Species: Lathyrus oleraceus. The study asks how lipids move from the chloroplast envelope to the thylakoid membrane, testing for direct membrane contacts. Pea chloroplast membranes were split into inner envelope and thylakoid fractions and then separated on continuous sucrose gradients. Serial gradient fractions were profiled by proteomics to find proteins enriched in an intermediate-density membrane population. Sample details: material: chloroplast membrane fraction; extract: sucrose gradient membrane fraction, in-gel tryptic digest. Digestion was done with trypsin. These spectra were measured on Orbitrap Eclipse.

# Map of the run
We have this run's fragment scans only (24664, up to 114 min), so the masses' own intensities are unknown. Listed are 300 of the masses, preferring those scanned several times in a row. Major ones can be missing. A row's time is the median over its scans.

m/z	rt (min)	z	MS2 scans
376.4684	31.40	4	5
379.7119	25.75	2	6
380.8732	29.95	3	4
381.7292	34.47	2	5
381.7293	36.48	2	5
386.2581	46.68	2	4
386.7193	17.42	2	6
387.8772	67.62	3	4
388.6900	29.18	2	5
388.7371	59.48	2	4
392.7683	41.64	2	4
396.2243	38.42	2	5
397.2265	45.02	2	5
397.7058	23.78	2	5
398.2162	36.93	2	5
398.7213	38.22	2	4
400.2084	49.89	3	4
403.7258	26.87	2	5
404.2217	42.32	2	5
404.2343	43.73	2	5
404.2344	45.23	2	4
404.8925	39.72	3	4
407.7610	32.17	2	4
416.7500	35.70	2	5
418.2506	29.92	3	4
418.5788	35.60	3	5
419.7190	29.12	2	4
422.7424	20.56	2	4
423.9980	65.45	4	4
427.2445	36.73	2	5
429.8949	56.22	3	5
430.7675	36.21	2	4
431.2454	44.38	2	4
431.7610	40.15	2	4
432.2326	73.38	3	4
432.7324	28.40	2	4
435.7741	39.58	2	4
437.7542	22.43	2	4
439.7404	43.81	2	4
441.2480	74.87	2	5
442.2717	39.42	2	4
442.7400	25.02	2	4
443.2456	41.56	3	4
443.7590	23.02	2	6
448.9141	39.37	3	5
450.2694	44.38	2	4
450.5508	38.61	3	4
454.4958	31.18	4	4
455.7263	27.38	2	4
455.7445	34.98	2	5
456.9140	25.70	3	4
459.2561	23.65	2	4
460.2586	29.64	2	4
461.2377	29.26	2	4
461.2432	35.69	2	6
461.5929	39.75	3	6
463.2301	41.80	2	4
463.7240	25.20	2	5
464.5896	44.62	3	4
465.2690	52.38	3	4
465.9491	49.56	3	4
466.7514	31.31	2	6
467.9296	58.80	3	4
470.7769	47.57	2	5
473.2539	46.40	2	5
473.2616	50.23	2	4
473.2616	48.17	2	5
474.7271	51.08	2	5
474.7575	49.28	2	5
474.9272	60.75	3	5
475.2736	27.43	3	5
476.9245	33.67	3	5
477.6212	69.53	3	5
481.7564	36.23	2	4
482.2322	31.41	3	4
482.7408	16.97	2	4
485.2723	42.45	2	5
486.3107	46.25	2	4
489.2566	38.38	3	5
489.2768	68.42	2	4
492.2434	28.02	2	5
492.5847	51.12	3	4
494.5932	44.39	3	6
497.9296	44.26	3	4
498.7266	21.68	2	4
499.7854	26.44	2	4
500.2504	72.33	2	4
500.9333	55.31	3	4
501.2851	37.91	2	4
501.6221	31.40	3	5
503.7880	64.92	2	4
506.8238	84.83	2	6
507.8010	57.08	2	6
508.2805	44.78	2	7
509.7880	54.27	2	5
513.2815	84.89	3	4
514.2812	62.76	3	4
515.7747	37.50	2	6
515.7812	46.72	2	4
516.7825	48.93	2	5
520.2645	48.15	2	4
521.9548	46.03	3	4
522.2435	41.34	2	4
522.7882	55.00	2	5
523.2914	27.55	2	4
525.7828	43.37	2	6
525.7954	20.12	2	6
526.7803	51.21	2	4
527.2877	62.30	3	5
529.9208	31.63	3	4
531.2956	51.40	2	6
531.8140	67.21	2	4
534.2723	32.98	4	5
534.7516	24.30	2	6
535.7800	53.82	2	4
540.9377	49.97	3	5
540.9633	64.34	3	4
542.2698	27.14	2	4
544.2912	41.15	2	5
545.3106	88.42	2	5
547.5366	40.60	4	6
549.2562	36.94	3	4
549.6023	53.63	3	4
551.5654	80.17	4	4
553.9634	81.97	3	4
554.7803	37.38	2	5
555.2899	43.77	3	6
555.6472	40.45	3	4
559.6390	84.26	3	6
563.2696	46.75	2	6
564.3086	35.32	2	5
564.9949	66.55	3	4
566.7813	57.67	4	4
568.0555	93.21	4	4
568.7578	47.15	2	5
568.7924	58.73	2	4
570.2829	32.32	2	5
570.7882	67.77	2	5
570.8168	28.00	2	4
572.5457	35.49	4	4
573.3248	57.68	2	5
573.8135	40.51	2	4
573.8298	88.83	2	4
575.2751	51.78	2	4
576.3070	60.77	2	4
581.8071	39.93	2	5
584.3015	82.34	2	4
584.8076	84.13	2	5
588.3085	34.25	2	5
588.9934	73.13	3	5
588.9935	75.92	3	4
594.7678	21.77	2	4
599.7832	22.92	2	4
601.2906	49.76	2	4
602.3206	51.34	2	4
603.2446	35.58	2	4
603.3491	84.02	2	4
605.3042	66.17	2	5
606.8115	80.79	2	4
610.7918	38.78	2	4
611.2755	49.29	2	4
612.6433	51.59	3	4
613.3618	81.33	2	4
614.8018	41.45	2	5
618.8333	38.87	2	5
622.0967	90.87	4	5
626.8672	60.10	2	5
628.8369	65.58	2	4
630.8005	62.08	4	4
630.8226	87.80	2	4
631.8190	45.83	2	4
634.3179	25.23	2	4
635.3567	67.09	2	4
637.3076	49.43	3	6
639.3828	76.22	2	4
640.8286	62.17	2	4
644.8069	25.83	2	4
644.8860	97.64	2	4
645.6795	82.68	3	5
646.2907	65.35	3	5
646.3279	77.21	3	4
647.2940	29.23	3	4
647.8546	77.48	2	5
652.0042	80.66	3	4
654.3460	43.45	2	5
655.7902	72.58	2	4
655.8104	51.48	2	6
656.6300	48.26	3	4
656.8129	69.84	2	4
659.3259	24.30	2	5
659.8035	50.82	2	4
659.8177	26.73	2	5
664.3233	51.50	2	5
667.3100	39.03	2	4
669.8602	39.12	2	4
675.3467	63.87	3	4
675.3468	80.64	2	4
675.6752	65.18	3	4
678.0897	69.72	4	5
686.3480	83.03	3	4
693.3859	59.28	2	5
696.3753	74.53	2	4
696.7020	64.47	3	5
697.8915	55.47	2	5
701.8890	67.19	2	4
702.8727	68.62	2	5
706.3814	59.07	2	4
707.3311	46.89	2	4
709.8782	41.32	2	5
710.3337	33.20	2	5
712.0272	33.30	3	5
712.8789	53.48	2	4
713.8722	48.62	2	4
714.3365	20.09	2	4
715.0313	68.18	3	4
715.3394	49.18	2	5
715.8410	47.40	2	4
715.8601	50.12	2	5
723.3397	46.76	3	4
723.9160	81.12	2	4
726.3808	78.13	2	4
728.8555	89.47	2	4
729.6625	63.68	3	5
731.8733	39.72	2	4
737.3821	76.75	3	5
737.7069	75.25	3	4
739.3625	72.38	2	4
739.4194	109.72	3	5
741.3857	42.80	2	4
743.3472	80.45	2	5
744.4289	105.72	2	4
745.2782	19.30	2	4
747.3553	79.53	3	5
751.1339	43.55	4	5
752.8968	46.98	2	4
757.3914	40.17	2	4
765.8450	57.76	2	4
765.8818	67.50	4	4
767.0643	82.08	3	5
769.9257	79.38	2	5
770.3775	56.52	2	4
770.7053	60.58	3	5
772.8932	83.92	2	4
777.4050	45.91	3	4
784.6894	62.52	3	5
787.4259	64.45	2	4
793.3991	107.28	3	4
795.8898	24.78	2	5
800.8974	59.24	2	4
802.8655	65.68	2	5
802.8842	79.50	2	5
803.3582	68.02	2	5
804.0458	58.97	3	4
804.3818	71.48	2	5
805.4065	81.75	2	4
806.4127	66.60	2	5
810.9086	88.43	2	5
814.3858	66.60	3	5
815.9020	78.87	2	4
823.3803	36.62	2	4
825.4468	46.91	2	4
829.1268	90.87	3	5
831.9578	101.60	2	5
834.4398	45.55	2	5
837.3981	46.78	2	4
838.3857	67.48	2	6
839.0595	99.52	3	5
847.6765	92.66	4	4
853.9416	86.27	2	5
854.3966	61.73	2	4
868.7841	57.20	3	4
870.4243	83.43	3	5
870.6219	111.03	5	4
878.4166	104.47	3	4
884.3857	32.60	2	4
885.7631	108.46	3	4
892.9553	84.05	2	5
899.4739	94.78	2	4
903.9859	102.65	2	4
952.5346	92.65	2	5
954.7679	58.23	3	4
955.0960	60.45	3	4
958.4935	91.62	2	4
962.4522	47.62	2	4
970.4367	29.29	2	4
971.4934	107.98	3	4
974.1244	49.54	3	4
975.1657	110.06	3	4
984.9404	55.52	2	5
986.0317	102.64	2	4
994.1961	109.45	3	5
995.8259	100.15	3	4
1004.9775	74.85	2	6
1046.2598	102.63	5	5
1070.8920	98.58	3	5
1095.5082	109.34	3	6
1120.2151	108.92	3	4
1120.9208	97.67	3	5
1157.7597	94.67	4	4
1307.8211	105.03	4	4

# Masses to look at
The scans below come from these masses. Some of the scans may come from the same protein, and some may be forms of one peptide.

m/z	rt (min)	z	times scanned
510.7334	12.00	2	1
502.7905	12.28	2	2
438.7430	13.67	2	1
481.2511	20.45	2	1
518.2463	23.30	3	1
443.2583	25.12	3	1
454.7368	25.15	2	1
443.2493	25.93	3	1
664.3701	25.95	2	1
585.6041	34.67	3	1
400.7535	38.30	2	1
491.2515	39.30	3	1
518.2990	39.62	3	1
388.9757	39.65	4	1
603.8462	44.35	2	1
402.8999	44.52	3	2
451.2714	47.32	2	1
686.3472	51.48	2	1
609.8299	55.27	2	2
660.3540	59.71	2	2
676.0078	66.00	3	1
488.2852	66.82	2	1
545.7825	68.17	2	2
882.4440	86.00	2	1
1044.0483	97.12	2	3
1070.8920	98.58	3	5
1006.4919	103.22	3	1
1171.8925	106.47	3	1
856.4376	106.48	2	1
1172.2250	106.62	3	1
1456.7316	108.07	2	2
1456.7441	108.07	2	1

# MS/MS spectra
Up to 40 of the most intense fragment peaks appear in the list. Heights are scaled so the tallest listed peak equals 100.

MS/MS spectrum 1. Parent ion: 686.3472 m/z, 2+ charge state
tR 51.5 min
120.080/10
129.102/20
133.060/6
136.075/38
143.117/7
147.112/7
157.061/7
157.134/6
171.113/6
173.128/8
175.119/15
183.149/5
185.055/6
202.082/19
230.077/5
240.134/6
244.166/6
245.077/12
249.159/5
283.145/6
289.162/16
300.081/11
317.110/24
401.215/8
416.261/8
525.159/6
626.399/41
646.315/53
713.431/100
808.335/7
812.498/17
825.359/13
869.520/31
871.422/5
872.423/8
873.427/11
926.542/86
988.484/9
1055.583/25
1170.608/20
Proposed sequence: SNDEGGVSPLQLR - 99%
Ion assignments: y1 at 175.119, b2-NH3 at 185.055, b2 at 202.082, ND internal at 230.077, DE internal at 245.077, b3-NH3 at 300.081, b3 at 317.110, y3 at 416.261, y5 at 626.399, y6 at 713.431, y7 at 812.498, y8 at 869.520, y9 at 926.542, y10 at 1055.583, y11 at 1170.608

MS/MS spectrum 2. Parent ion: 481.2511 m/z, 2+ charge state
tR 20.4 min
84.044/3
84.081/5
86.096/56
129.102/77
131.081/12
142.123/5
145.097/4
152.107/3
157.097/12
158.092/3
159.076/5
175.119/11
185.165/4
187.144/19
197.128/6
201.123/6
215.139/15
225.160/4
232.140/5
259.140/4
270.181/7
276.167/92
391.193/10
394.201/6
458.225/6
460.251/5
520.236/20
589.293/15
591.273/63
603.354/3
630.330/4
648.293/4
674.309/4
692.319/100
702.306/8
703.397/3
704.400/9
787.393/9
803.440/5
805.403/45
Proposed sequence: GVLTAEDTR - 99%
Ion assignments: Imm-E-H2O at 84.044, Imm-L/I at 86.096, a2 at 129.102, b2 at 157.097, y1-NH3 at 158.092, y1 at 175.119, LT-CO internal at 187.144, LT-H2O internal at 197.128, LT internal at 215.139, y2-NH3 at 259.140, b3 at 270.181, y2 at 276.167, y3 at 391.193, y7-H2O^2 at 394.201, y4 at 520.236, y5 at 591.273, y6-H2O at 674.309, y6 at 692.319, y7 at 805.403

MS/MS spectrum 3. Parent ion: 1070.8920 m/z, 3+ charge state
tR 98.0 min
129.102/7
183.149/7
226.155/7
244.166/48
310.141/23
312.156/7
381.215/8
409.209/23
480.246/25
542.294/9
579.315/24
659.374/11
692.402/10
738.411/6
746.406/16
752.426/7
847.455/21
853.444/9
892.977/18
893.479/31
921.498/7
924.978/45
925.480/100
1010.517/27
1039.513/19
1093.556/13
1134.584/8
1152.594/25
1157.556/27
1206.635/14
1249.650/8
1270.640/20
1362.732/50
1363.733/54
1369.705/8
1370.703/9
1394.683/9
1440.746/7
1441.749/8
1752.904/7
Proposed sequence: LGKENPVDADLPLPPDVAVIM[Oxidation]YTSGSTGLPK - 99%
Ion assignments: y1-H2O at 129.102, y2-H2O at 226.155, y2 at 244.166, PPD internal at 310.141, PVD internal at 312.156, PPDV internal at 409.209, PPDVA internal at 480.246, b5 at 542.294, PPDVAV internal at 579.315, y7 at 659.374, b7 at 738.411, y8 at 746.406, y9 at 847.455, b8 at 853.444, y18-CH4SO^2 at 892.977, y18-CH4SO^2 13C at 893.479, b18^2 at 921.498, y18^2 at 924.978, y10 at 1010.517, b10 at 1039.513, y11-CH4SO at 1093.556, b11-H2O at 1134.584, b11 at 1152.594, y11 at 1157.556, y12-CH4SO at 1206.635, b12 at 1249.650, y12 at 1270.640, b13 at 1362.732, b13 13C at 1363.733, y13 at 1369.705, y13 13C at 1370.703, y14 at 1440.746, y14 13C at 1441.749

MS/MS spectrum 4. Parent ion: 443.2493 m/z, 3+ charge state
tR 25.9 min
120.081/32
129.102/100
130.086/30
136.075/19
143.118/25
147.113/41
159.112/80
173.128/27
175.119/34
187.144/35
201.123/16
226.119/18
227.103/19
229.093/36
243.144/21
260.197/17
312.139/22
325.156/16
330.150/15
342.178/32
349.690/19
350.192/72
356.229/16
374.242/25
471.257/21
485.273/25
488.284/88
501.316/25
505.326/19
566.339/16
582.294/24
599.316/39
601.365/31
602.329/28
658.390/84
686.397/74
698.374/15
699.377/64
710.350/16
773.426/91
Proposed sequence: NKIENAGLNNLK - 99%
Ion assignments: y1-H2O at 129.102, y1-NH3 at 130.086, y1 at 147.113, b2-NH3 at 226.119, b2 at 243.144, y2 at 260.197, LNN internal at 342.178, b3 at 356.229, y3 at 374.242, y4-NH3 at 471.257, b4 at 485.273, y4 at 488.284, b5-NH3 at 582.294, b5 at 599.316, y5 at 601.365, y6 at 658.390, b7-NH3 at 710.350

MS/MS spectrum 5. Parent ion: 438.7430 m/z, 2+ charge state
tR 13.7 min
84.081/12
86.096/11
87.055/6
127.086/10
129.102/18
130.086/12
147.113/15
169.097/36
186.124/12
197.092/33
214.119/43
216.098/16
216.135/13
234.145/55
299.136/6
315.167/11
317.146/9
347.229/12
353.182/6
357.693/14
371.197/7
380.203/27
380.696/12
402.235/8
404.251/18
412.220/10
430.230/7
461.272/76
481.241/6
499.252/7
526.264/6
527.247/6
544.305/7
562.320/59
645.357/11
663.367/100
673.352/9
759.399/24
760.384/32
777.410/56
Proposed sequence: VNTTGGLSK - 99%
Ion assignments: Imm-K-NH3 at 84.081, Imm-L/I at 86.096, Imm-N at 87.055, y1-H2O at 129.102, y1-NH3 at 130.086, y1 at 147.113, a2 at 186.124, b2-NH3 at 197.092, b2 at 214.119, NT internal at 216.098, y2-H2O at 216.135, y2 at 234.145, NTT-H2O internal at 299.136, b3 at 315.167, NTT internal at 317.146, y3 at 347.229, y8-H2O^2 at 380.203, y8-NH3^2 at 380.696, y4 at 404.251, parent-NH3^2 at 430.230, y5 at 461.272, y6-H2O at 544.305, y6 at 562.320, y7-H2O at 645.357, y7 at 663.367, y8-H2O at 759.399, y8-NH3 at 760.384, y8 at 777.410

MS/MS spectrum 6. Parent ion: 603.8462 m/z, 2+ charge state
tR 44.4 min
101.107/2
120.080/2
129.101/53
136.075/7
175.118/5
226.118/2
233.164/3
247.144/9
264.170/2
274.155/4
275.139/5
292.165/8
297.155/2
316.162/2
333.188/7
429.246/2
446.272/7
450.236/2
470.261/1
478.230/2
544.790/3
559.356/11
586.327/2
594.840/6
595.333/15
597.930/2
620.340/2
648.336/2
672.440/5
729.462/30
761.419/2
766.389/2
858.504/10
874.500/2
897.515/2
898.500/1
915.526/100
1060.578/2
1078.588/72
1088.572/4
Proposed sequence: KYGEGLLLGTR - 99%
Ion assignments: a1 at 101.107, Imm-Y at 136.075, y1 at 175.118, a2 at 264.170, b2-H2O at 274.155, b2-NH3 at 275.139, b2 at 292.165, y3-NH3 at 316.162, y3 at 333.188, y4-NH3 at 429.246, y4 at 446.272, a4 at 450.236, b4 at 478.230, y5 at 559.356, parent-H2O^2 at 594.840, parent-NH3^2 at 595.333, a6 at 620.340, b6 at 648.336, y6 at 672.440, y7 at 729.462, b7 at 761.419, y8 at 858.504, b8 at 874.500, y9-H2O at 897.515, y9-NH3 at 898.500, y9 at 915.526, y10-H2O at 1060.578, y10 at 1078.588

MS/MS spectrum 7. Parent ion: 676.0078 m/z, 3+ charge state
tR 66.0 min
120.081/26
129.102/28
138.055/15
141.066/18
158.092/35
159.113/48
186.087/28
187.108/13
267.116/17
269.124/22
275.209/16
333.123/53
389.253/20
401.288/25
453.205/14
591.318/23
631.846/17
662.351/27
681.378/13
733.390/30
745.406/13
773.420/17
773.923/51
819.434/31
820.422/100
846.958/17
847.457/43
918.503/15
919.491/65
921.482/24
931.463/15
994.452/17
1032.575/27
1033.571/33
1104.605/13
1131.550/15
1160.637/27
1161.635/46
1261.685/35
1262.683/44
Proposed sequence: SANLRC[Carbamidomethyl]YTKEGIEQDLK picked at isotope +1 - 40%
Ion assignments: b2-H2O at 141.066, y11^2 at 662.351, y6 at 745.406, y13^2 at 820.422, y8 at 931.463, y10 at 1160.637, y10 13C at 1161.635

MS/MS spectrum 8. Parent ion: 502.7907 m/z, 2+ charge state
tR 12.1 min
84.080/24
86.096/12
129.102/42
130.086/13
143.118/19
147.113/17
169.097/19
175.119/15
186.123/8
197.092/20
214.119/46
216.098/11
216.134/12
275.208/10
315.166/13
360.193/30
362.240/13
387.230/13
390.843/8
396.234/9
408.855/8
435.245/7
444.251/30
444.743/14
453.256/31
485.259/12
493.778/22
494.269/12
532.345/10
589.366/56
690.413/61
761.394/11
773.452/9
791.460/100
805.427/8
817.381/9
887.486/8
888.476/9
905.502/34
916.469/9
Compared with scan 5, this peptide measures about 128.10 Da heavier. The peaks in common include that scan's b2, b3 and y1. Moved by the same mass: scan 5's y2 to 362.240 (y3 here), y4 to 532.345 (y5 here), y5 to 589.366 (y6 here), y6 to 690.413 (y7 here), y7 to 791.460 (y8 here).
Proposed sequence: VNTTGGLSKK - 99%
Ion assignments: Imm-K-NH3 at 84.080, Imm-L/I at 86.096, y1-H2O at 129.102, y1-NH3 at 130.086, y1 at 147.113, a2 at 186.123, b2-NH3 at 197.092, b2 at 214.119, NT internal at 216.098, SK internal at 216.134, y2 at 275.208, b3 at 315.166, y3 at 362.240, y8-H2O^2 at 387.230, y8^2 at 396.234, y9-H2O^2 at 444.251, y9-NH3^2 at 444.743, y9^2 at 453.256, y5 at 532.345, y6 at 589.366, y7 at 690.413, y8-H2O at 773.452, y8 at 791.460, y9-H2O at 887.486, y9-NH3 at 888.476, y9 at 905.502

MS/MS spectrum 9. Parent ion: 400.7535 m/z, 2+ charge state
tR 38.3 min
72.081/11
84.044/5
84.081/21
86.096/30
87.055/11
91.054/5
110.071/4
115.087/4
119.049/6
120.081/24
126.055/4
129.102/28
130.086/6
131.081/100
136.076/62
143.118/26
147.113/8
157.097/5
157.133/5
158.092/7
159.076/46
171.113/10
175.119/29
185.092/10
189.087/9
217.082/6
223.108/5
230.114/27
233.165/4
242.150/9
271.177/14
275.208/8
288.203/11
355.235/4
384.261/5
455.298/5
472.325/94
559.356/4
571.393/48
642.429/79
Proposed sequence: SAAVALLR - 99%
Ion assignments: Imm-V at 72.081, Imm-L/I at 86.096, a2 at 131.081, AV-CO internal at 143.118, y1-NH3 at 158.092, b2 at 159.076, AV internal at 171.113, y1 at 175.119, b3 at 230.114, AAV internal at 242.150, y2-NH3 at 271.177, y2 at 288.203, AVAL internal at 355.235, y3-NH3 at 384.261, y4-NH3 at 455.298, y4 at 472.325, y5 at 571.393, y6 at 642.429

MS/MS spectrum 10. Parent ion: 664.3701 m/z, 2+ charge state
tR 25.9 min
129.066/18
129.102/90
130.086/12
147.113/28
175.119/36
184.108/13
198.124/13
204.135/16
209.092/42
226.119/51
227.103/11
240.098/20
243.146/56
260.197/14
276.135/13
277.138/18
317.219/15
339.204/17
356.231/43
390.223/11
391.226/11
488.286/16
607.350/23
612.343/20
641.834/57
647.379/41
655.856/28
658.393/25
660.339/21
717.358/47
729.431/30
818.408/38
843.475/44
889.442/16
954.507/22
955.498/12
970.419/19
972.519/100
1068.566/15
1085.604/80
Same neutral mass as scan 4, in a different charge state and at about the same time. The peaks in common include that scan's b2, b3, y1, y2, y4 and y6.
Proposed sequence: NKIENAGLNNLK - 99%
Ion assignments: AG internal at 129.066, y1-H2O at 129.102, y1-NH3 at 130.086, y1 at 147.113, b2-NH3 at 226.119, b2 at 243.146, y2 at 260.197, b3-NH3 at 339.204, b3 at 356.231, y4 at 488.286, y11^2 at 607.350, parent-NH3^2 at 655.856, y6 at 658.393, y7 at 729.431, y8 at 843.475, b9 at 954.507, y9-NH3 at 955.498, y9 at 972.519, y10 at 1085.604

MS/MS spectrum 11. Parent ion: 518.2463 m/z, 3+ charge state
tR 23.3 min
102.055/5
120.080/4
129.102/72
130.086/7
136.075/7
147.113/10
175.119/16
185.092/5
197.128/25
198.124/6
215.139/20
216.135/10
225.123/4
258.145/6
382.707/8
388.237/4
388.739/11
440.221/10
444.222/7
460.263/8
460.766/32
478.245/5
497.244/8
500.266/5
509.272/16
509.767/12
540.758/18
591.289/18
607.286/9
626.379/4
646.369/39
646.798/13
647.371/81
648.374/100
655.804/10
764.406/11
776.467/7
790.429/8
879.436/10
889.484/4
Proposed sequence: ELETSNDGRQFEK - 99%
Ion assignments: a1 at 102.055, Imm-F at 120.080, y1-H2O at 129.102, y1-NH3 at 130.086, y1 at 147.113, a2 at 215.139, b2-H2O at 225.123, y2-H2O at 258.145, y6^2 at 382.707, y7^2 at 440.221, y8^2 at 497.244, y9^2 at 540.758, y11-H2O^2 at 646.798, y11^2 at 655.804, y6 at 764.406, y7 at 879.436

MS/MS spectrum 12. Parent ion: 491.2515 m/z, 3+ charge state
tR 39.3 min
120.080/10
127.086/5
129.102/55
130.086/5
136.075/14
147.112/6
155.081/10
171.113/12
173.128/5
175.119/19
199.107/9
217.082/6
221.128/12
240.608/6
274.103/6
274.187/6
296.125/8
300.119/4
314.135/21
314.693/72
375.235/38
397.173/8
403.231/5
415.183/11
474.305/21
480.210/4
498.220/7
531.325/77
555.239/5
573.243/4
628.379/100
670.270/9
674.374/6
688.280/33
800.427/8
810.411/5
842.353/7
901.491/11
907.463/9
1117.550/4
Proposed sequence: GVPTDTTGDPGVTVR - 99%
Ion assignments: PG-CO internal at 127.086, a2 at 129.102, PG internal at 155.081, PT-CO internal at 171.113, y1 at 175.119, PT internal at 199.107, TD internal at 217.082, TGD internal at 274.103, y2 at 274.187, PTD-H2O internal at 296.125, PTD internal at 314.135, y6^2 at 314.693, y3 at 375.235, PTDT internal at 415.183, y4 at 474.305, y5 at 531.325, y6 at 628.379, y8 at 800.427, y11 at 1117.550

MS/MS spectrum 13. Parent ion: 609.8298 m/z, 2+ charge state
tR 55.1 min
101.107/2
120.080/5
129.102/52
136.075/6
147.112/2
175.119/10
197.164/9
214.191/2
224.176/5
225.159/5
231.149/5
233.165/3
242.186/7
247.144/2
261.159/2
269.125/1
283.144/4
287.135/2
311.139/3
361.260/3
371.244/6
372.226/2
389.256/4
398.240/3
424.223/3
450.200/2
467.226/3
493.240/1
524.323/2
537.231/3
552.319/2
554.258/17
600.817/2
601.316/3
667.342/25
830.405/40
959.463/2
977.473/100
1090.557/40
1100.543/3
Proposed sequence: KLFYLSYER - 99%
Ion assignments: a1 at 101.107, Imm-F at 120.080, Imm-Y at 136.075, y1 at 175.119, a2 at 214.191, b2-H2O at 224.176, b2-NH3 at 225.159, LF-CO internal at 233.165, b2 at 242.186, LF internal at 261.159, FY-CO internal at 283.144, y2-NH3 at 287.135, FY internal at 311.139, a3 at 361.260, b3-H2O at 371.244, b3-NH3 at 372.226, b3 at 389.256, LFY internal at 424.223, y3-NH3 at 450.200, y3 at 467.226, a4 at 524.323, y4-NH3 at 537.231, b4 at 552.319, y4 at 554.258, parent-NH3^2 at 601.316, y5 at 667.342, y6 at 830.405, y7-H2O at 959.463, y7 at 977.473, y8 at 1090.557

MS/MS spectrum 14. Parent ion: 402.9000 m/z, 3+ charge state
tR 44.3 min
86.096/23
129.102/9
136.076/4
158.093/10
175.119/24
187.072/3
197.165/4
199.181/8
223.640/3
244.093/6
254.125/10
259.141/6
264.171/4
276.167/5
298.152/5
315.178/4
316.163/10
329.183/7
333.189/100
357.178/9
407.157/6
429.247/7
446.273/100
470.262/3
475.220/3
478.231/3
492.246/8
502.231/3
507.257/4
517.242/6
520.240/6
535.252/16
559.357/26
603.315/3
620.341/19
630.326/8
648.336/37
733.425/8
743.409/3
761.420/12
The same neutral mass as scan 6, at another charge and at about the same time. The peaks in common include scan 6's b4, b6, b7, y1, y3, y4 and y5.
Proposed sequence: KYGEGLLLGTR - 99%
Ion assignments: Imm-L/I at 86.096, Imm-Y at 136.076, y1-NH3 at 158.093, y1 at 175.119, GE internal at 187.072, y4^2 at 223.640, GEG internal at 244.093, y2-NH3 at 259.141, a2 at 264.171, y2 at 276.167, y3-H2O at 315.178, y3-NH3 at 316.163, y3 at 333.189, GEGL internal at 357.178, YGEG internal at 407.157, y4-NH3 at 429.247, y4 at 446.273, b4 at 478.231, a5 at 507.257, b5-H2O at 517.242, b5 at 535.252, y5 at 559.357, a6 at 620.341, b6-H2O at 630.326, b6 at 648.336, a7 at 733.425, b7-H2O at 743.409, b7 at 761.420

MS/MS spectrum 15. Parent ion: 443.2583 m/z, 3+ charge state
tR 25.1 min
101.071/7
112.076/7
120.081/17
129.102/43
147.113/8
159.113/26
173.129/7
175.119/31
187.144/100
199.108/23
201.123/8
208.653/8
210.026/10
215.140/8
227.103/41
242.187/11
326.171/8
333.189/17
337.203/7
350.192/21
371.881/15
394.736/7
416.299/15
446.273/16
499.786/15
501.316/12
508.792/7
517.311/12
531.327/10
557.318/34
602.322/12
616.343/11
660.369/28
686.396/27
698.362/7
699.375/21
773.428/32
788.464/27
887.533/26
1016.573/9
Proposed sequence: TIPEVKEDLKR - 99%
Ion assignments: y1 at 175.119, a2 at 187.144, PE-CO internal at 199.108, y3^2 at 208.653, b2 at 215.140, PE internal at 227.103, LK internal at 242.187, PEV internal at 326.171, y9^3 at 371.881, y6^2 at 394.736, y3 at 416.299, y8-H2O^2 at 499.786, y8^2 at 508.792, y4 at 531.327, y9^2 at 557.318, y5 at 660.369, y6 at 788.464, y7 at 887.533, y8 at 1016.573

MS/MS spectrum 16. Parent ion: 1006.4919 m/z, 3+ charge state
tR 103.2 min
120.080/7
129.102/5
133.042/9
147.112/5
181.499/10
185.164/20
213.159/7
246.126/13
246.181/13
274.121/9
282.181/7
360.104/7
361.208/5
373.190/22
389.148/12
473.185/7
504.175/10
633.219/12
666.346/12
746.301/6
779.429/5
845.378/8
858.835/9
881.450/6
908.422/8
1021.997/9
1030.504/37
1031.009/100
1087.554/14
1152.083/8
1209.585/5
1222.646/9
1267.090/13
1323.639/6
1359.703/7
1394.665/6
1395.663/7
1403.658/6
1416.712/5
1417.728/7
Proposed sequence: VIC[Carbamidomethyl]LDDEIPSDASSVGHGWTVISFADVK - 90%
Ion assignments: Imm-F at 120.080, y1-H2O at 129.102, Imm-C(cam) at 133.042, y1 at 147.112, a2 at 185.164, b2 at 213.159, y2 at 246.181, DDE internal at 360.104, y3 at 361.208, b3 at 373.190, C[Carbamidomethyl]LD internal at 389.148, LDDE internal at 473.185, C[Carbamidomethyl]LDD internal at 504.175, y6 at 666.346, y7 at 779.429, y20-NH3^2 at 1021.997, y20^2 at 1030.504, y11 at 1222.646, y12 at 1359.703, y13 at 1416.712

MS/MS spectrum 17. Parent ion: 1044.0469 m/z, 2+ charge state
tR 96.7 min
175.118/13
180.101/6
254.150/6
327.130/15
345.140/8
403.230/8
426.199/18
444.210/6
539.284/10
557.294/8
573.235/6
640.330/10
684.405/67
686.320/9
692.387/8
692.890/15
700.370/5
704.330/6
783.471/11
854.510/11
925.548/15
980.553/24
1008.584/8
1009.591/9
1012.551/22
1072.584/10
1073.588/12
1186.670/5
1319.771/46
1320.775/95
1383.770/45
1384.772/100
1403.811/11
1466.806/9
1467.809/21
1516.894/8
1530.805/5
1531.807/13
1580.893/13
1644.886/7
Proposed sequence: GDATVLM[Oxidation]PTLM[Oxidation]AAVPAILDR - 99%
Ion assignments: y1 at 175.118, b4-H2O at 327.130, b4 at 345.140, y3 at 403.230, b5-H2O at 426.199, b5 at 444.210, b6-H2O at 539.284, b6 at 557.294, b7-CH4SO at 640.330, y6 at 684.405, b7-H2O at 686.320, y13^2 at 692.387, b7 at 704.330, y7 at 783.471, y8 at 854.510, y9 at 925.548, y10-CH4SO at 1008.584, y10-CH4SO 13C at 1009.591, y10 at 1072.584, y10 13C at 1073.588, y13-CH4SO at 1319.771, y13 at 1383.770, y14-CH4SO at 1466.806, y14 at 1530.805

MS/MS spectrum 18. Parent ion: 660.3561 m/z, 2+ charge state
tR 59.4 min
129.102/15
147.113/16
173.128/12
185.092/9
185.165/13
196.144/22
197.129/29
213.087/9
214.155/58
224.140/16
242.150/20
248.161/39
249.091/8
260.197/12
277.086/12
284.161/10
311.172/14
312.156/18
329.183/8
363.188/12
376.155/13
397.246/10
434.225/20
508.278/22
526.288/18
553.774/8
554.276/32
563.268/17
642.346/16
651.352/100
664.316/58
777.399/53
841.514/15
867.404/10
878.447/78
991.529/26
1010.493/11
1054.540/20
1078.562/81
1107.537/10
Proposed sequence: QLSLTLTEADTK - 99%
Ion assignments: y1-H2O at 129.102, y1 at 147.113, a2 at 214.155, b2-H2O at 224.140, b2 at 242.150, y2 at 248.161, b3-H2O at 311.172, b3-NH3 at 312.156, b3 at 329.183, y3 at 363.188, y4 at 434.225, b5-NH3 at 526.288, y5 at 563.268, parent-H2O^2 at 651.352, y6 at 664.316, y7 at 777.399, y8 at 878.447, y9 at 991.529, b10-H2O at 1054.540, y10 at 1078.562

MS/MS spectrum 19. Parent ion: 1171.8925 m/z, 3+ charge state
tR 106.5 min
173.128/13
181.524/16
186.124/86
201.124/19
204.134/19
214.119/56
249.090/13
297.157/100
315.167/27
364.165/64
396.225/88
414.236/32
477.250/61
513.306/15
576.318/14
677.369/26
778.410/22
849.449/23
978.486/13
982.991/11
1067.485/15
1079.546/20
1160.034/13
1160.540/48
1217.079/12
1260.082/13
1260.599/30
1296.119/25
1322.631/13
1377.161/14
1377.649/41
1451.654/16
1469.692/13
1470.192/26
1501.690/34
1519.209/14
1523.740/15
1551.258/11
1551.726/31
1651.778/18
Proposed sequence: NVTVVTM[Oxidation]YASLGEEALC[Carbamidomethyl]HSLNETEATTVIC[Carbamidomethyl]GK - 99%
Ion assignments: VT-CO internal at 173.128, a2 at 186.124, VT internal at 201.124, y2 at 204.134, b2 at 214.119, TM[Oxidation] internal at 249.090, b3-H2O at 297.157, b3 at 315.167, y3 at 364.165, b4-H2O at 396.225, b4 at 414.236, y4 at 477.250, b5 at 513.306, y5 at 576.318, y6 at 677.369, y7 at 778.410, y8 at 849.449, y9 at 978.486, y10 at 1079.546, y21^2 at 1160.034, y23^2 at 1260.082, y12 at 1322.631, y25^2 at 1377.161, b27^2 at 1469.692, b27^2 13C at 1470.192, b28^2 at 1519.209

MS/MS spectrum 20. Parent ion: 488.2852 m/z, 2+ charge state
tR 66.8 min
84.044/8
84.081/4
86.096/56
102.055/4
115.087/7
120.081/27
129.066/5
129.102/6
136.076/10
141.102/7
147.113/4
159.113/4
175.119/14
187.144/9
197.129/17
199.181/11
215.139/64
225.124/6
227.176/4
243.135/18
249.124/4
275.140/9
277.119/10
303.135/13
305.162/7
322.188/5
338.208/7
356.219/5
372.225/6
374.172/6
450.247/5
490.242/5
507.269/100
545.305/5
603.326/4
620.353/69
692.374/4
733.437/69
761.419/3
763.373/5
Proposed sequence: EILLGQFR - 99%
Ion assignments: Imm-E-H2O at 84.044, Imm-L/I at 86.096, a1 at 102.055, Imm-F at 120.081, y1 at 175.119, IL-CO internal at 199.181, a2 at 215.139, b2-H2O at 225.124, IL internal at 227.176, b2 at 243.135, y2-NH3 at 305.162, y2 at 322.188, b3-H2O at 338.208, b3 at 356.219, y3 at 450.247, y4-NH3 at 490.242, y4 at 507.269, y5-NH3 at 603.326, y5 at 620.353, y6 at 733.437

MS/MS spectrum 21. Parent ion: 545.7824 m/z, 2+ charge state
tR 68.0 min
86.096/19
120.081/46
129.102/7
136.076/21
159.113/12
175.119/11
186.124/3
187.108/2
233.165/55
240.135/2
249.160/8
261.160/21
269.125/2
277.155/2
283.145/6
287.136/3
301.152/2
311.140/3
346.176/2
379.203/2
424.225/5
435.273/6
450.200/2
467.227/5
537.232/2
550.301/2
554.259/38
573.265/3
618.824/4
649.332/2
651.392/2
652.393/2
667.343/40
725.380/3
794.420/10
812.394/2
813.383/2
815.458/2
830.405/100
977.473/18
Relative to scan 13, the neutral mass is about 128.09 Da lighter. The peaks in common include that scan's y1, y3, y4, y5, y6 and y7. Moved by the same mass: scan 13's b3 to 261.160 (b2 here), b4 to 424.225 (b3 here).
Proposed sequence: LFYLSYER - 99%
Ion assignments: Imm-L/I at 86.096, Imm-F at 120.081, Imm-Y at 136.076, y1 at 175.119, a2 at 233.165, YL-CO internal at 249.160, b2 at 261.160, YL internal at 277.155, FY-CO internal at 283.145, y2-NH3 at 287.136, FY internal at 311.140, b3 at 424.225, y3-NH3 at 450.200, y3 at 467.227, y4-NH3 at 537.232, y4 at 554.259, y5-H2O at 649.332, y5 at 667.343, y6-H2O at 812.394, y6-NH3 at 813.383, y6 at 830.405, y7 at 977.473

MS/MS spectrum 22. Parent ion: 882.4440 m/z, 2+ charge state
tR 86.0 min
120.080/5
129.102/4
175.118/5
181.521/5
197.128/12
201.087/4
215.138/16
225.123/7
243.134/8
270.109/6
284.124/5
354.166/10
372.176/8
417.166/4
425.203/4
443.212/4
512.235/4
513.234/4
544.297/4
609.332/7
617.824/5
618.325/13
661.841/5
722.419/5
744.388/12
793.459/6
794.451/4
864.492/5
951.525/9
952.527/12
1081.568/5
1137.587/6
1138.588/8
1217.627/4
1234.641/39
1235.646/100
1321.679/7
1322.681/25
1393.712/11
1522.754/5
Proposed sequence: EIEASPGESAALSLFSR - 99%
Ion assignments: Imm-F at 120.080, y1 at 175.118, a2 at 215.138, b2-H2O at 225.123, b2 at 243.134, PGE internal at 284.124, b3-H2O at 354.166, b3 at 372.176, b4-H2O at 425.203, b4 at 443.212, b5-H2O at 512.235, y5 at 609.332, y12^2 at 617.824, y6 at 722.419, y7 at 793.459, y8 at 864.492, y9 at 951.525, y11 at 1137.587, y11 13C at 1138.588, y12 at 1234.641, y13 at 1321.679

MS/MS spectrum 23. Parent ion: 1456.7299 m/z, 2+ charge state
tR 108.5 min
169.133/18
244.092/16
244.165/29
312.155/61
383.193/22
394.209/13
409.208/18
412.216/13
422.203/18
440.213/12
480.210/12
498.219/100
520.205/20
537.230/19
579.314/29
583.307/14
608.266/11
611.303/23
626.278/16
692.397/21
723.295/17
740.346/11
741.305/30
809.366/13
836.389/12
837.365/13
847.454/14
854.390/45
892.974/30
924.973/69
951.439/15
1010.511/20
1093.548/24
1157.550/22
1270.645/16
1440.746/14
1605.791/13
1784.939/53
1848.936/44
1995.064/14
Compared with scan 3, this peptide measures about 298.21 Da lighter. Shared peaks include scan 3's y2, y9, y10, y11, y12, y14 and y18^2. Moved by the same mass: that scan's b5 to 244.092 (b2 here), b7 to 440.213 (b4 here), b10 to 741.305 (b7 here), b11 to 854.390 (b8 here), b12 to 951.439 (b9 here).
Proposed sequence: ENPVDADLPLPPDVAVIM[Oxidation]YTSGSTGLPK - 90%
Ion assignments: b2 at 244.092, y2 at 244.165, PVD internal at 312.155, PVDA internal at 383.193, PPDV internal at 409.208, a4 at 412.216, b4-H2O at 422.203, b4 at 440.213, PVDAD internal at 498.219, b5-H2O at 537.230, PPDVAV internal at 579.314, b6-H2O at 608.266, PVDADL internal at 611.303, b6 at 626.278, b7-H2O at 723.295, b7 at 741.305, b8-NH3 at 837.365, y9 at 847.454, b8 at 854.390, y18-CH4SO^2 at 892.974, y18^2 at 924.973, b9 at 951.439, y10 at 1010.511, y11-CH4SO at 1093.548, y11 at 1157.550, y12 at 1270.645, y14 at 1440.746, y18-CH4SO at 1784.939, y18 at 1848.936

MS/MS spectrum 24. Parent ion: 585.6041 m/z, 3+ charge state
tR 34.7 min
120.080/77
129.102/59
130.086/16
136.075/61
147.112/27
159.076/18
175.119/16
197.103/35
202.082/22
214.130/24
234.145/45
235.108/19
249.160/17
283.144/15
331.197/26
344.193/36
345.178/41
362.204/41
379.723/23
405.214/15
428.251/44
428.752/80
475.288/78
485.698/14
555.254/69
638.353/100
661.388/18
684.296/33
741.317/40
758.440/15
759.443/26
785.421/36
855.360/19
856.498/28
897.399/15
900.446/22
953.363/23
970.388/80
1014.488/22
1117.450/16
Proposed sequence: GRPEDEGNDFYIQSK - 99%
Ion assignments: Imm-F at 120.080, y1-H2O at 129.102, y1-NH3 at 130.086, Imm-Y at 136.075, y1 at 147.112, b2-NH3 at 197.103, b2 at 214.130, y2 at 234.145, y3-H2O at 344.193, y3-NH3 at 345.178, y3 at 362.204, YIQ internal at 405.214, y4 at 475.288, b9^2 at 485.698, b5 at 555.254, y5 at 638.353, b6 at 684.296, b7 at 741.317, y6 at 785.421, b8 at 855.360, y7 at 900.446, b9-NH3 at 953.363, b9 at 970.388, y8 at 1014.488, b10 at 1117.450

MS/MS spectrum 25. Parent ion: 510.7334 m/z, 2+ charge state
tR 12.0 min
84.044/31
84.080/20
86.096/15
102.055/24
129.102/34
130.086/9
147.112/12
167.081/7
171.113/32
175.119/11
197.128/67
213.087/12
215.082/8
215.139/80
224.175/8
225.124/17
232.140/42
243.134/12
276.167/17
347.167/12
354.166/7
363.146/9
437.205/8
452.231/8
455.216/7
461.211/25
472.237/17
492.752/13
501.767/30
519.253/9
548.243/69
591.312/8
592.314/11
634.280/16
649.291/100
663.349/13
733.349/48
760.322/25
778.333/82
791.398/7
Proposed sequence: ELETSNDGR - 99%
Ion assignments: Imm-E-H2O at 84.044, Imm-L/I at 86.096, a1 at 102.055, y1 at 175.119, a2 at 215.139, b2-H2O at 225.124, y2 at 232.140, b2 at 243.134, y3 at 347.167, b3-H2O at 354.166, y8-H2O^2 at 437.205, b4-H2O at 455.216, y4 at 461.211, y5 at 548.243, y6 at 649.291, y7-H2O at 760.322, y7 at 778.333

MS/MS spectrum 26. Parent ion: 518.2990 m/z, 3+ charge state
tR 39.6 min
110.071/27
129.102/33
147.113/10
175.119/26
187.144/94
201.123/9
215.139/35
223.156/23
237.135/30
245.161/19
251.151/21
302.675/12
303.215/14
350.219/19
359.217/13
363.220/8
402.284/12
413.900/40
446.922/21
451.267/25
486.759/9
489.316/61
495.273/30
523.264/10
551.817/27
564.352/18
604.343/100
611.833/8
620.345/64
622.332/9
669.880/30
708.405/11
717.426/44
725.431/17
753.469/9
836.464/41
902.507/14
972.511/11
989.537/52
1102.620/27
Proposed sequence: TLVHISGQLDSVKR - 99%
Ion assignments: Imm-H at 110.071, y1 at 175.119, a2 at 187.144, IS internal at 201.123, b2 at 215.139, HI-CO internal at 223.156, VH internal at 237.135, y4^2 at 245.161, HI internal at 251.151, y5^2 at 302.675, y2 at 303.215, LVH internal at 350.219, y6^2 at 359.217, y3 at 402.284, y11^3 at 413.900, y12^3 at 446.922, b4 at 451.267, y9-NH3^2 at 486.759, y4 at 489.316, y9^2 at 495.273, y10^2 at 551.817, b5 at 564.352, y5 at 604.343, y11-NH3^2 at 611.833, y11^2 at 620.345, y12^2 at 669.880, b7 at 708.405, y6 at 717.426, b8 at 836.464, y8 at 902.507, y9-NH3 at 972.511, y9 at 989.537, y10 at 1102.620

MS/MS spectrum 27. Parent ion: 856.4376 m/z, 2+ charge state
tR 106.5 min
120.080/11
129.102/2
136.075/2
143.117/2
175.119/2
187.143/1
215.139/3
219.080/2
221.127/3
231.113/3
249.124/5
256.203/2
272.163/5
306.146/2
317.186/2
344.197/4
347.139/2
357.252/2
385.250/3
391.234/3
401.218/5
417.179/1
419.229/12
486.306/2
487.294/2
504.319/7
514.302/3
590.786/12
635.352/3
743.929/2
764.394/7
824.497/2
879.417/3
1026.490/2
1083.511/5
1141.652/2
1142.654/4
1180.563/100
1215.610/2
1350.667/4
Proposed sequence: FTLGIPGFDESYLPR - 99%
Ion assignments: Imm-F at 120.080, Imm-Y at 136.075, y1 at 175.119, TL-CO internal at 187.143, TL internal at 215.139, a2 at 221.127, b2-H2O at 231.113, b2 at 249.124, TLG internal at 272.163, b3-H2O at 344.197, a4 at 391.234, b4-H2O at 401.218, PGFD internal at 417.179, b4 at 419.229, b5-H2O at 514.302, y10^2 at 590.786, y5 at 635.352, y6 at 764.394, y7 at 879.417, y8 at 1026.490, y9 at 1083.511, y10 at 1180.563, y12 at 1350.667

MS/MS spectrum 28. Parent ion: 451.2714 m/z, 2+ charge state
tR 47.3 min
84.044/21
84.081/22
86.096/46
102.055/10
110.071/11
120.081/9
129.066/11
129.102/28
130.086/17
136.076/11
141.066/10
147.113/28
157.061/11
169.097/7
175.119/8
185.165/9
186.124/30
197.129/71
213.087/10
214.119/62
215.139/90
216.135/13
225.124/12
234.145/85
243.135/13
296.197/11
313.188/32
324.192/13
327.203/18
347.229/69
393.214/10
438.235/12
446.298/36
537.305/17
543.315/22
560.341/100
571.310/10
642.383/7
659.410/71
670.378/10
Proposed sequence: ELVNVLSK - 99%
Ion assignments: Imm-E-H2O at 84.044, Imm-K-NH3 at 84.081, Imm-L/I at 86.096, a1 at 102.055, y1-H2O at 129.102, y1-NH3 at 130.086, y1 at 147.113, VN-CO internal at 186.124, VN internal at 214.119, a2 at 215.139, y2-H2O at 216.135, b2-H2O at 225.124, y2 at 234.145, b2 at 243.135, VNV internal at 313.188, b3-H2O at 324.192, LVN internal at 327.203, y3 at 347.229, b4-H2O at 438.235, y4 at 446.298, b5-H2O at 537.305, y5-NH3 at 543.315, y5 at 560.341, y6-NH3 at 642.383, y6 at 659.410

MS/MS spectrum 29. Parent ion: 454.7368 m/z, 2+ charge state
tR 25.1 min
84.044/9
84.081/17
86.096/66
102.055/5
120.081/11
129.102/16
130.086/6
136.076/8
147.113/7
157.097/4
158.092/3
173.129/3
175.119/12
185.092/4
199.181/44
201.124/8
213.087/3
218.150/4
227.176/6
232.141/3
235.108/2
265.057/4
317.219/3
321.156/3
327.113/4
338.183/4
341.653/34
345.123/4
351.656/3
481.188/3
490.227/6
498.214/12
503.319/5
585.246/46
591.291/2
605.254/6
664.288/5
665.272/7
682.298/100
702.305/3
Proposed sequence: IIPSC[Carbamidomethyl]YR - 99%
Ion assignments: Imm-L/I at 86.096, Imm-Y at 136.076, PS-CO internal at 157.097, y1-NH3 at 158.092, y1 at 175.119, PS internal at 185.092, a2 at 199.181, b2 at 227.176, y2-NH3 at 321.156, PSC[Carbamidomethyl]-H2O internal at 327.113, y2 at 338.183, y5^2 at 341.653, PSC[Carbamidomethyl] internal at 345.123, y3-NH3 at 481.188, y3 at 498.214, y4 at 585.246, y5-H2O at 664.288, y5-NH3 at 665.272, y5 at 682.298

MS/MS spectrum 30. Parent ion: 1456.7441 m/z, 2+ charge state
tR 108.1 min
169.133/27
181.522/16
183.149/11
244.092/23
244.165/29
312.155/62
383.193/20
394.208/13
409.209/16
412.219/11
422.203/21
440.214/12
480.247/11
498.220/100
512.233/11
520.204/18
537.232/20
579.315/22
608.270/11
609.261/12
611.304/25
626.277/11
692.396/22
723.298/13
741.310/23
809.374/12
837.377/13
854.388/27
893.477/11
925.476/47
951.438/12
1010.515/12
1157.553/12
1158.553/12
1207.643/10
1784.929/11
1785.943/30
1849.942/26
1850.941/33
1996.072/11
The same precursor as scan 23 and at about the same time. Recurring here: scan 23's b4, b6, b7, b8, b9, y2, y10 and y11.
Proposed sequence: ENPVDADLPLPPDVAVIM[Oxidation]YTSGSTGLPK - 90%
Ion assignments: b2 at 244.092, y2 at 244.165, PVD internal at 312.155, PVDA internal at 383.193, PPDV internal at 409.209, a4 at 412.219, b4-H2O at 422.203, b4 at 440.214, PPDVA internal at 480.247, PVDAD internal at 498.220, b5-H2O at 537.232, PPDVAV internal at 579.315, b6-H2O at 608.270, PVDADL internal at 611.304, b6 at 626.277, b7-H2O at 723.298, b7 at 741.310, b8 at 854.388, b9 at 951.438, y10 at 1010.515, y11 at 1157.553, y11 13C at 1158.553

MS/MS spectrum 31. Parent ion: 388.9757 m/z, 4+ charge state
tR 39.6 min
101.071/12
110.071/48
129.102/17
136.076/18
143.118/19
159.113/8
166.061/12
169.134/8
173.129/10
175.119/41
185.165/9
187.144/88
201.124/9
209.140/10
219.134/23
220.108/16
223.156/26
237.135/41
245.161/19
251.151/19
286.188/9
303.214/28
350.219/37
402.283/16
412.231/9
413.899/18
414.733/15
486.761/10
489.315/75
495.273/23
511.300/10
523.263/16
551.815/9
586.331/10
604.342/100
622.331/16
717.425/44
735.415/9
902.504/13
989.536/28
The same neutral mass as scan 26, at another charge and at about the same time. Shared peaks include that scan's y4^2, y5, y6, y8, y9, y9^2, y10^2 and y11^3.
Proposed sequence: TLVHISGQLDSVKR - 99%
Ion assignments: Imm-Q at 101.071, Imm-H at 110.071, IS-CO internal at 173.129, y1 at 175.119, a2 at 187.144, IS internal at 201.124, VH-CO internal at 209.140, HI-CO internal at 223.156, VH internal at 237.135, y4^2 at 245.161, HI internal at 251.151, y2-NH3 at 286.188, y2 at 303.214, LVH internal at 350.219, y3 at 402.283, y11^3 at 413.899, y7-NH3^2 at 414.733, y9-NH3^2 at 486.761, y4 at 489.315, y9^2 at 495.273, y10^2 at 551.815, y5-H2O at 586.331, y5 at 604.342, y6 at 717.425, y8 at 902.504, y9 at 989.536

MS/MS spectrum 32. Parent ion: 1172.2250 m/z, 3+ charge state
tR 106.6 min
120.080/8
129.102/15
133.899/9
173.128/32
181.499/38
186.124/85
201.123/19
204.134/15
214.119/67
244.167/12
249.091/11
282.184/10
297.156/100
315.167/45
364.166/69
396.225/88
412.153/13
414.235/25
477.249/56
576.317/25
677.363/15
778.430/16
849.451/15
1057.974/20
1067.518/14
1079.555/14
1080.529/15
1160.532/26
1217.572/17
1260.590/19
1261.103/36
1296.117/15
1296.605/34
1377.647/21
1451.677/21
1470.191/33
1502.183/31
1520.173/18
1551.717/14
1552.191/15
Relative to scan 19, this peptide measures about 1.00 Da heavier. The peaks in common include that scan's b4, y2, y3, y4, y5, y6, y8 and y10. Moved by the same mass, divided by the ion's charge: scan 19's y21^2 to 1160.532, y23^2 to 1260.590, y25^2 to 1377.647.
Proposed sequence: NVTVVTM[Oxidation]YASLGEEALC[Carbamidomethyl]HSLN[Deamidated]ETEATTVIC[Carbamidomethyl]GK - 80%; NVTVVTM[Oxidation]YASLGEEALC[Carbamidomethyl]HSLNETEATTVIC[Carbamidomethyl]GK picked at isotope +1 - 10%
Either deamidation, or the instrument picked a heavier isotope.
Ion assignments under the best match: y1-H2O at 129.102, VT-CO internal at 173.128, a2 at 186.124, VT internal at 201.123, y2 at 204.134, b2 at 214.119, TM[Oxidation] internal at 249.091, b3-H2O at 297.156, b3 at 315.167, y3 at 364.166, b4-H2O at 396.225, TM[Oxidation]Y internal at 412.153, b4 at 414.235, y4 at 477.249, y5 at 576.317, y6 at 677.363, y8 at 849.451, y10 at 1079.555, y21^2 at 1160.532, y23^2 at 1260.590, y23^2 13C at 1261.103, y24^2 at 1296.117, y25^2 at 1377.647

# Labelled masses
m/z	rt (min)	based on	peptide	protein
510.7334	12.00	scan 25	ELETSNDGR	Long chain acyl-CoA synthetase 9 (A0A9D5A3T3)
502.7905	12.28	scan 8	VNTTGGLSKK	Long chain acyl-CoA synthetase 9 (A0A9D5A3T3)
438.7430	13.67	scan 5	VNTTGGLSK	Long chain acyl-CoA synthetase 9 (A0A9D5A3T3)
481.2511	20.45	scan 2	GVLTAEDTR	(S)-2-hydroxy-acid oxidase (A0A9D5B9C1)
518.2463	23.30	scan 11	ELETSNDGRQFEK	Long chain acyl-CoA synthetase 9 (A0A9D5A3T3)
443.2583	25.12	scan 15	TIPEVKEDLKR	Uncharacterized protein (A0A9D4VHR2)
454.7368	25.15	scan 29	IIPSC[Carbamidomethyl]YR	3'-5' exonuclease domain-containing protein (A0A9D4VTM3)
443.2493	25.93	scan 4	NKIENAGLNNLK	Protein COFACTOR ASSEMBLY OF COMPLEX C SUBUNIT B ccb2 (A0A9D5GXE5)
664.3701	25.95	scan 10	NKIENAGLNNLK	Protein COFACTOR ASSEMBLY OF COMPLEX C SUBUNIT B ccb2 (A0A9D5GXE5)
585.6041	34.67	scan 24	GRPEDEGNDFYIQSK	3'-5' exonuclease domain-containing protein (A0A9D4VTM3)
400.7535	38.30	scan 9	SAAVALLR	3'-5' exonuclease domain-containing protein (A0A9D4VTM3)
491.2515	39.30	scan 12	GVPTDTTGDPGVTVR	Long chain acyl-CoA synthetase 9 (A0A9D5A3T3)
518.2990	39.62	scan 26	TLVHISGQLDSVKR	Long chain acyl-CoA synthetase 9 (A0A9D5A3T3)
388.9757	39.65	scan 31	TLVHISGQLDSVKR	Long chain acyl-CoA synthetase 9 (A0A9D5A3T3)
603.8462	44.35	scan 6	KYGEGLLLGTR	Long chain acyl-CoA synthetase 9 (A0A9D5A3T3)
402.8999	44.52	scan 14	KYGEGLLLGTR	Long chain acyl-CoA synthetase 9 (A0A9D5A3T3)
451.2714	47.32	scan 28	ELVNVLSK	3'-5' exonuclease domain-containing protein (A0A9D4VTM3)
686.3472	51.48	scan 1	SNDEGGVSPLQLR	3'-5' exonuclease domain-containing protein (A0A9D4VTM3)
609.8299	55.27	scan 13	KLFYLSYER	Long chain acyl-CoA synthetase 9 (A0A9D5A3T3)
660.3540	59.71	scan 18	QLSLTLTEADTK	Uncharacterized protein (A0A9D4VHR2)
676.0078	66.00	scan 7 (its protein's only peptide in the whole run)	SANLRC[Carbamidomethyl]YTKEGIEQDLK picked at isotope +1 (only a guess)	DUF7745 domain-containing protein (A0A9D5BHW2), if the peptide is right (rests on one peptide)
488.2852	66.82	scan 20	EILLGQFR	Protein COFACTOR ASSEMBLY OF COMPLEX C SUBUNIT B ccb2 (A0A9D5GXE5)
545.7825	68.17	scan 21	LFYLSYER	Long chain acyl-CoA synthetase 9 (A0A9D5A3T3)
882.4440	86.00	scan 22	EIEASPGESAALSLFSR	3'-5' exonuclease domain-containing protein (A0A9D4VTM3)
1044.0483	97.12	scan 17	GDATVLM[Oxidation]PTLM[Oxidation]AAVPAILDR	Long chain acyl-CoA synthetase 9 (A0A9D5A3T3)
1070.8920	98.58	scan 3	LGKENPVDADLPLPPDVAVIM[Oxidation]YTSGSTGLPK	Long chain acyl-CoA synthetase 9 (A0A9D5A3T3)
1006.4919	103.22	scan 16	VIC[Carbamidomethyl]LDDEIPSDASSVGHGWTVISFADVK	Long chain acyl-CoA synthetase 9 (A0A9D5A3T3)
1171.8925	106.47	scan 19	NVTVVTM[Oxidation]YASLGEEALC[Carbamidomethyl]HSLNETEATTVIC[Carbamidomethyl]GK	Long chain acyl-CoA synthetase 9 (A0A9D5A3T3)
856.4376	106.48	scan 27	FTLGIPGFDESYLPR	Protein COFACTOR ASSEMBLY OF COMPLEX C SUBUNIT B ccb2 (A0A9D5GXE5)
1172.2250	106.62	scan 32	NVTVVTM[Oxidation]YASLGEEALC[Carbamidomethyl]HSLN[Deamidated]ETEATTVIC[Carbamidomethyl]GK (uncertain)	Long chain acyl-CoA synthetase 9 (A0A9D5A3T3)
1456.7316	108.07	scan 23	ENPVDADLPLPPDVAVIM[Oxidation]YTSGSTGLPK	Long chain acyl-CoA synthetase 9 (A0A9D5A3T3)
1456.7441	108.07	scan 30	ENPVDADLPLPPDVAVIM[Oxidation]YTSGSTGLPK	Long chain acyl-CoA synthetase 9 (A0A9D5A3T3)

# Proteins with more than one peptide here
- Scans 1, 9, 22, 24, 28 and 29: 6 peptides of 3'-5' exonuclease domain-containing protein (KIW84_075412, A0A9D4VTM3). These scans cover residues 152-159, 343-359, 583-597, 615-621 and 681-701 of its 955 residues.
- Scans 3, 5, 6, 8, 11, 12, 13, 14, 16, 17, 19, 21, 23, 25, 26, 30, 31 and 32: 14 peptides of Long chain acyl-CoA synthetase 9 (KIW84_061175, A0A9D5A3T3). These scans cover residues 27-41, 69-79, 85-97, 154-185, 190-231, 233-263, 338-357 and 366-383 of its 694 residues.
- Scans 4, 10, 20 and 27: 3 peptides of Protein COFACTOR ASSEMBLY OF COMPLEX C SUBUNIT B ccb2 (KIW84_013222, A0A9D5GXE5). These scans cover residues 61-75 and 198-217 of its 294 residues.
- Scans 15 and 18: 2 peptides of Uncharacterized protein (KIW84_070403, A0A9D4VHR2). These scans cover residues 50-61 and 139-149 of its 221 residues.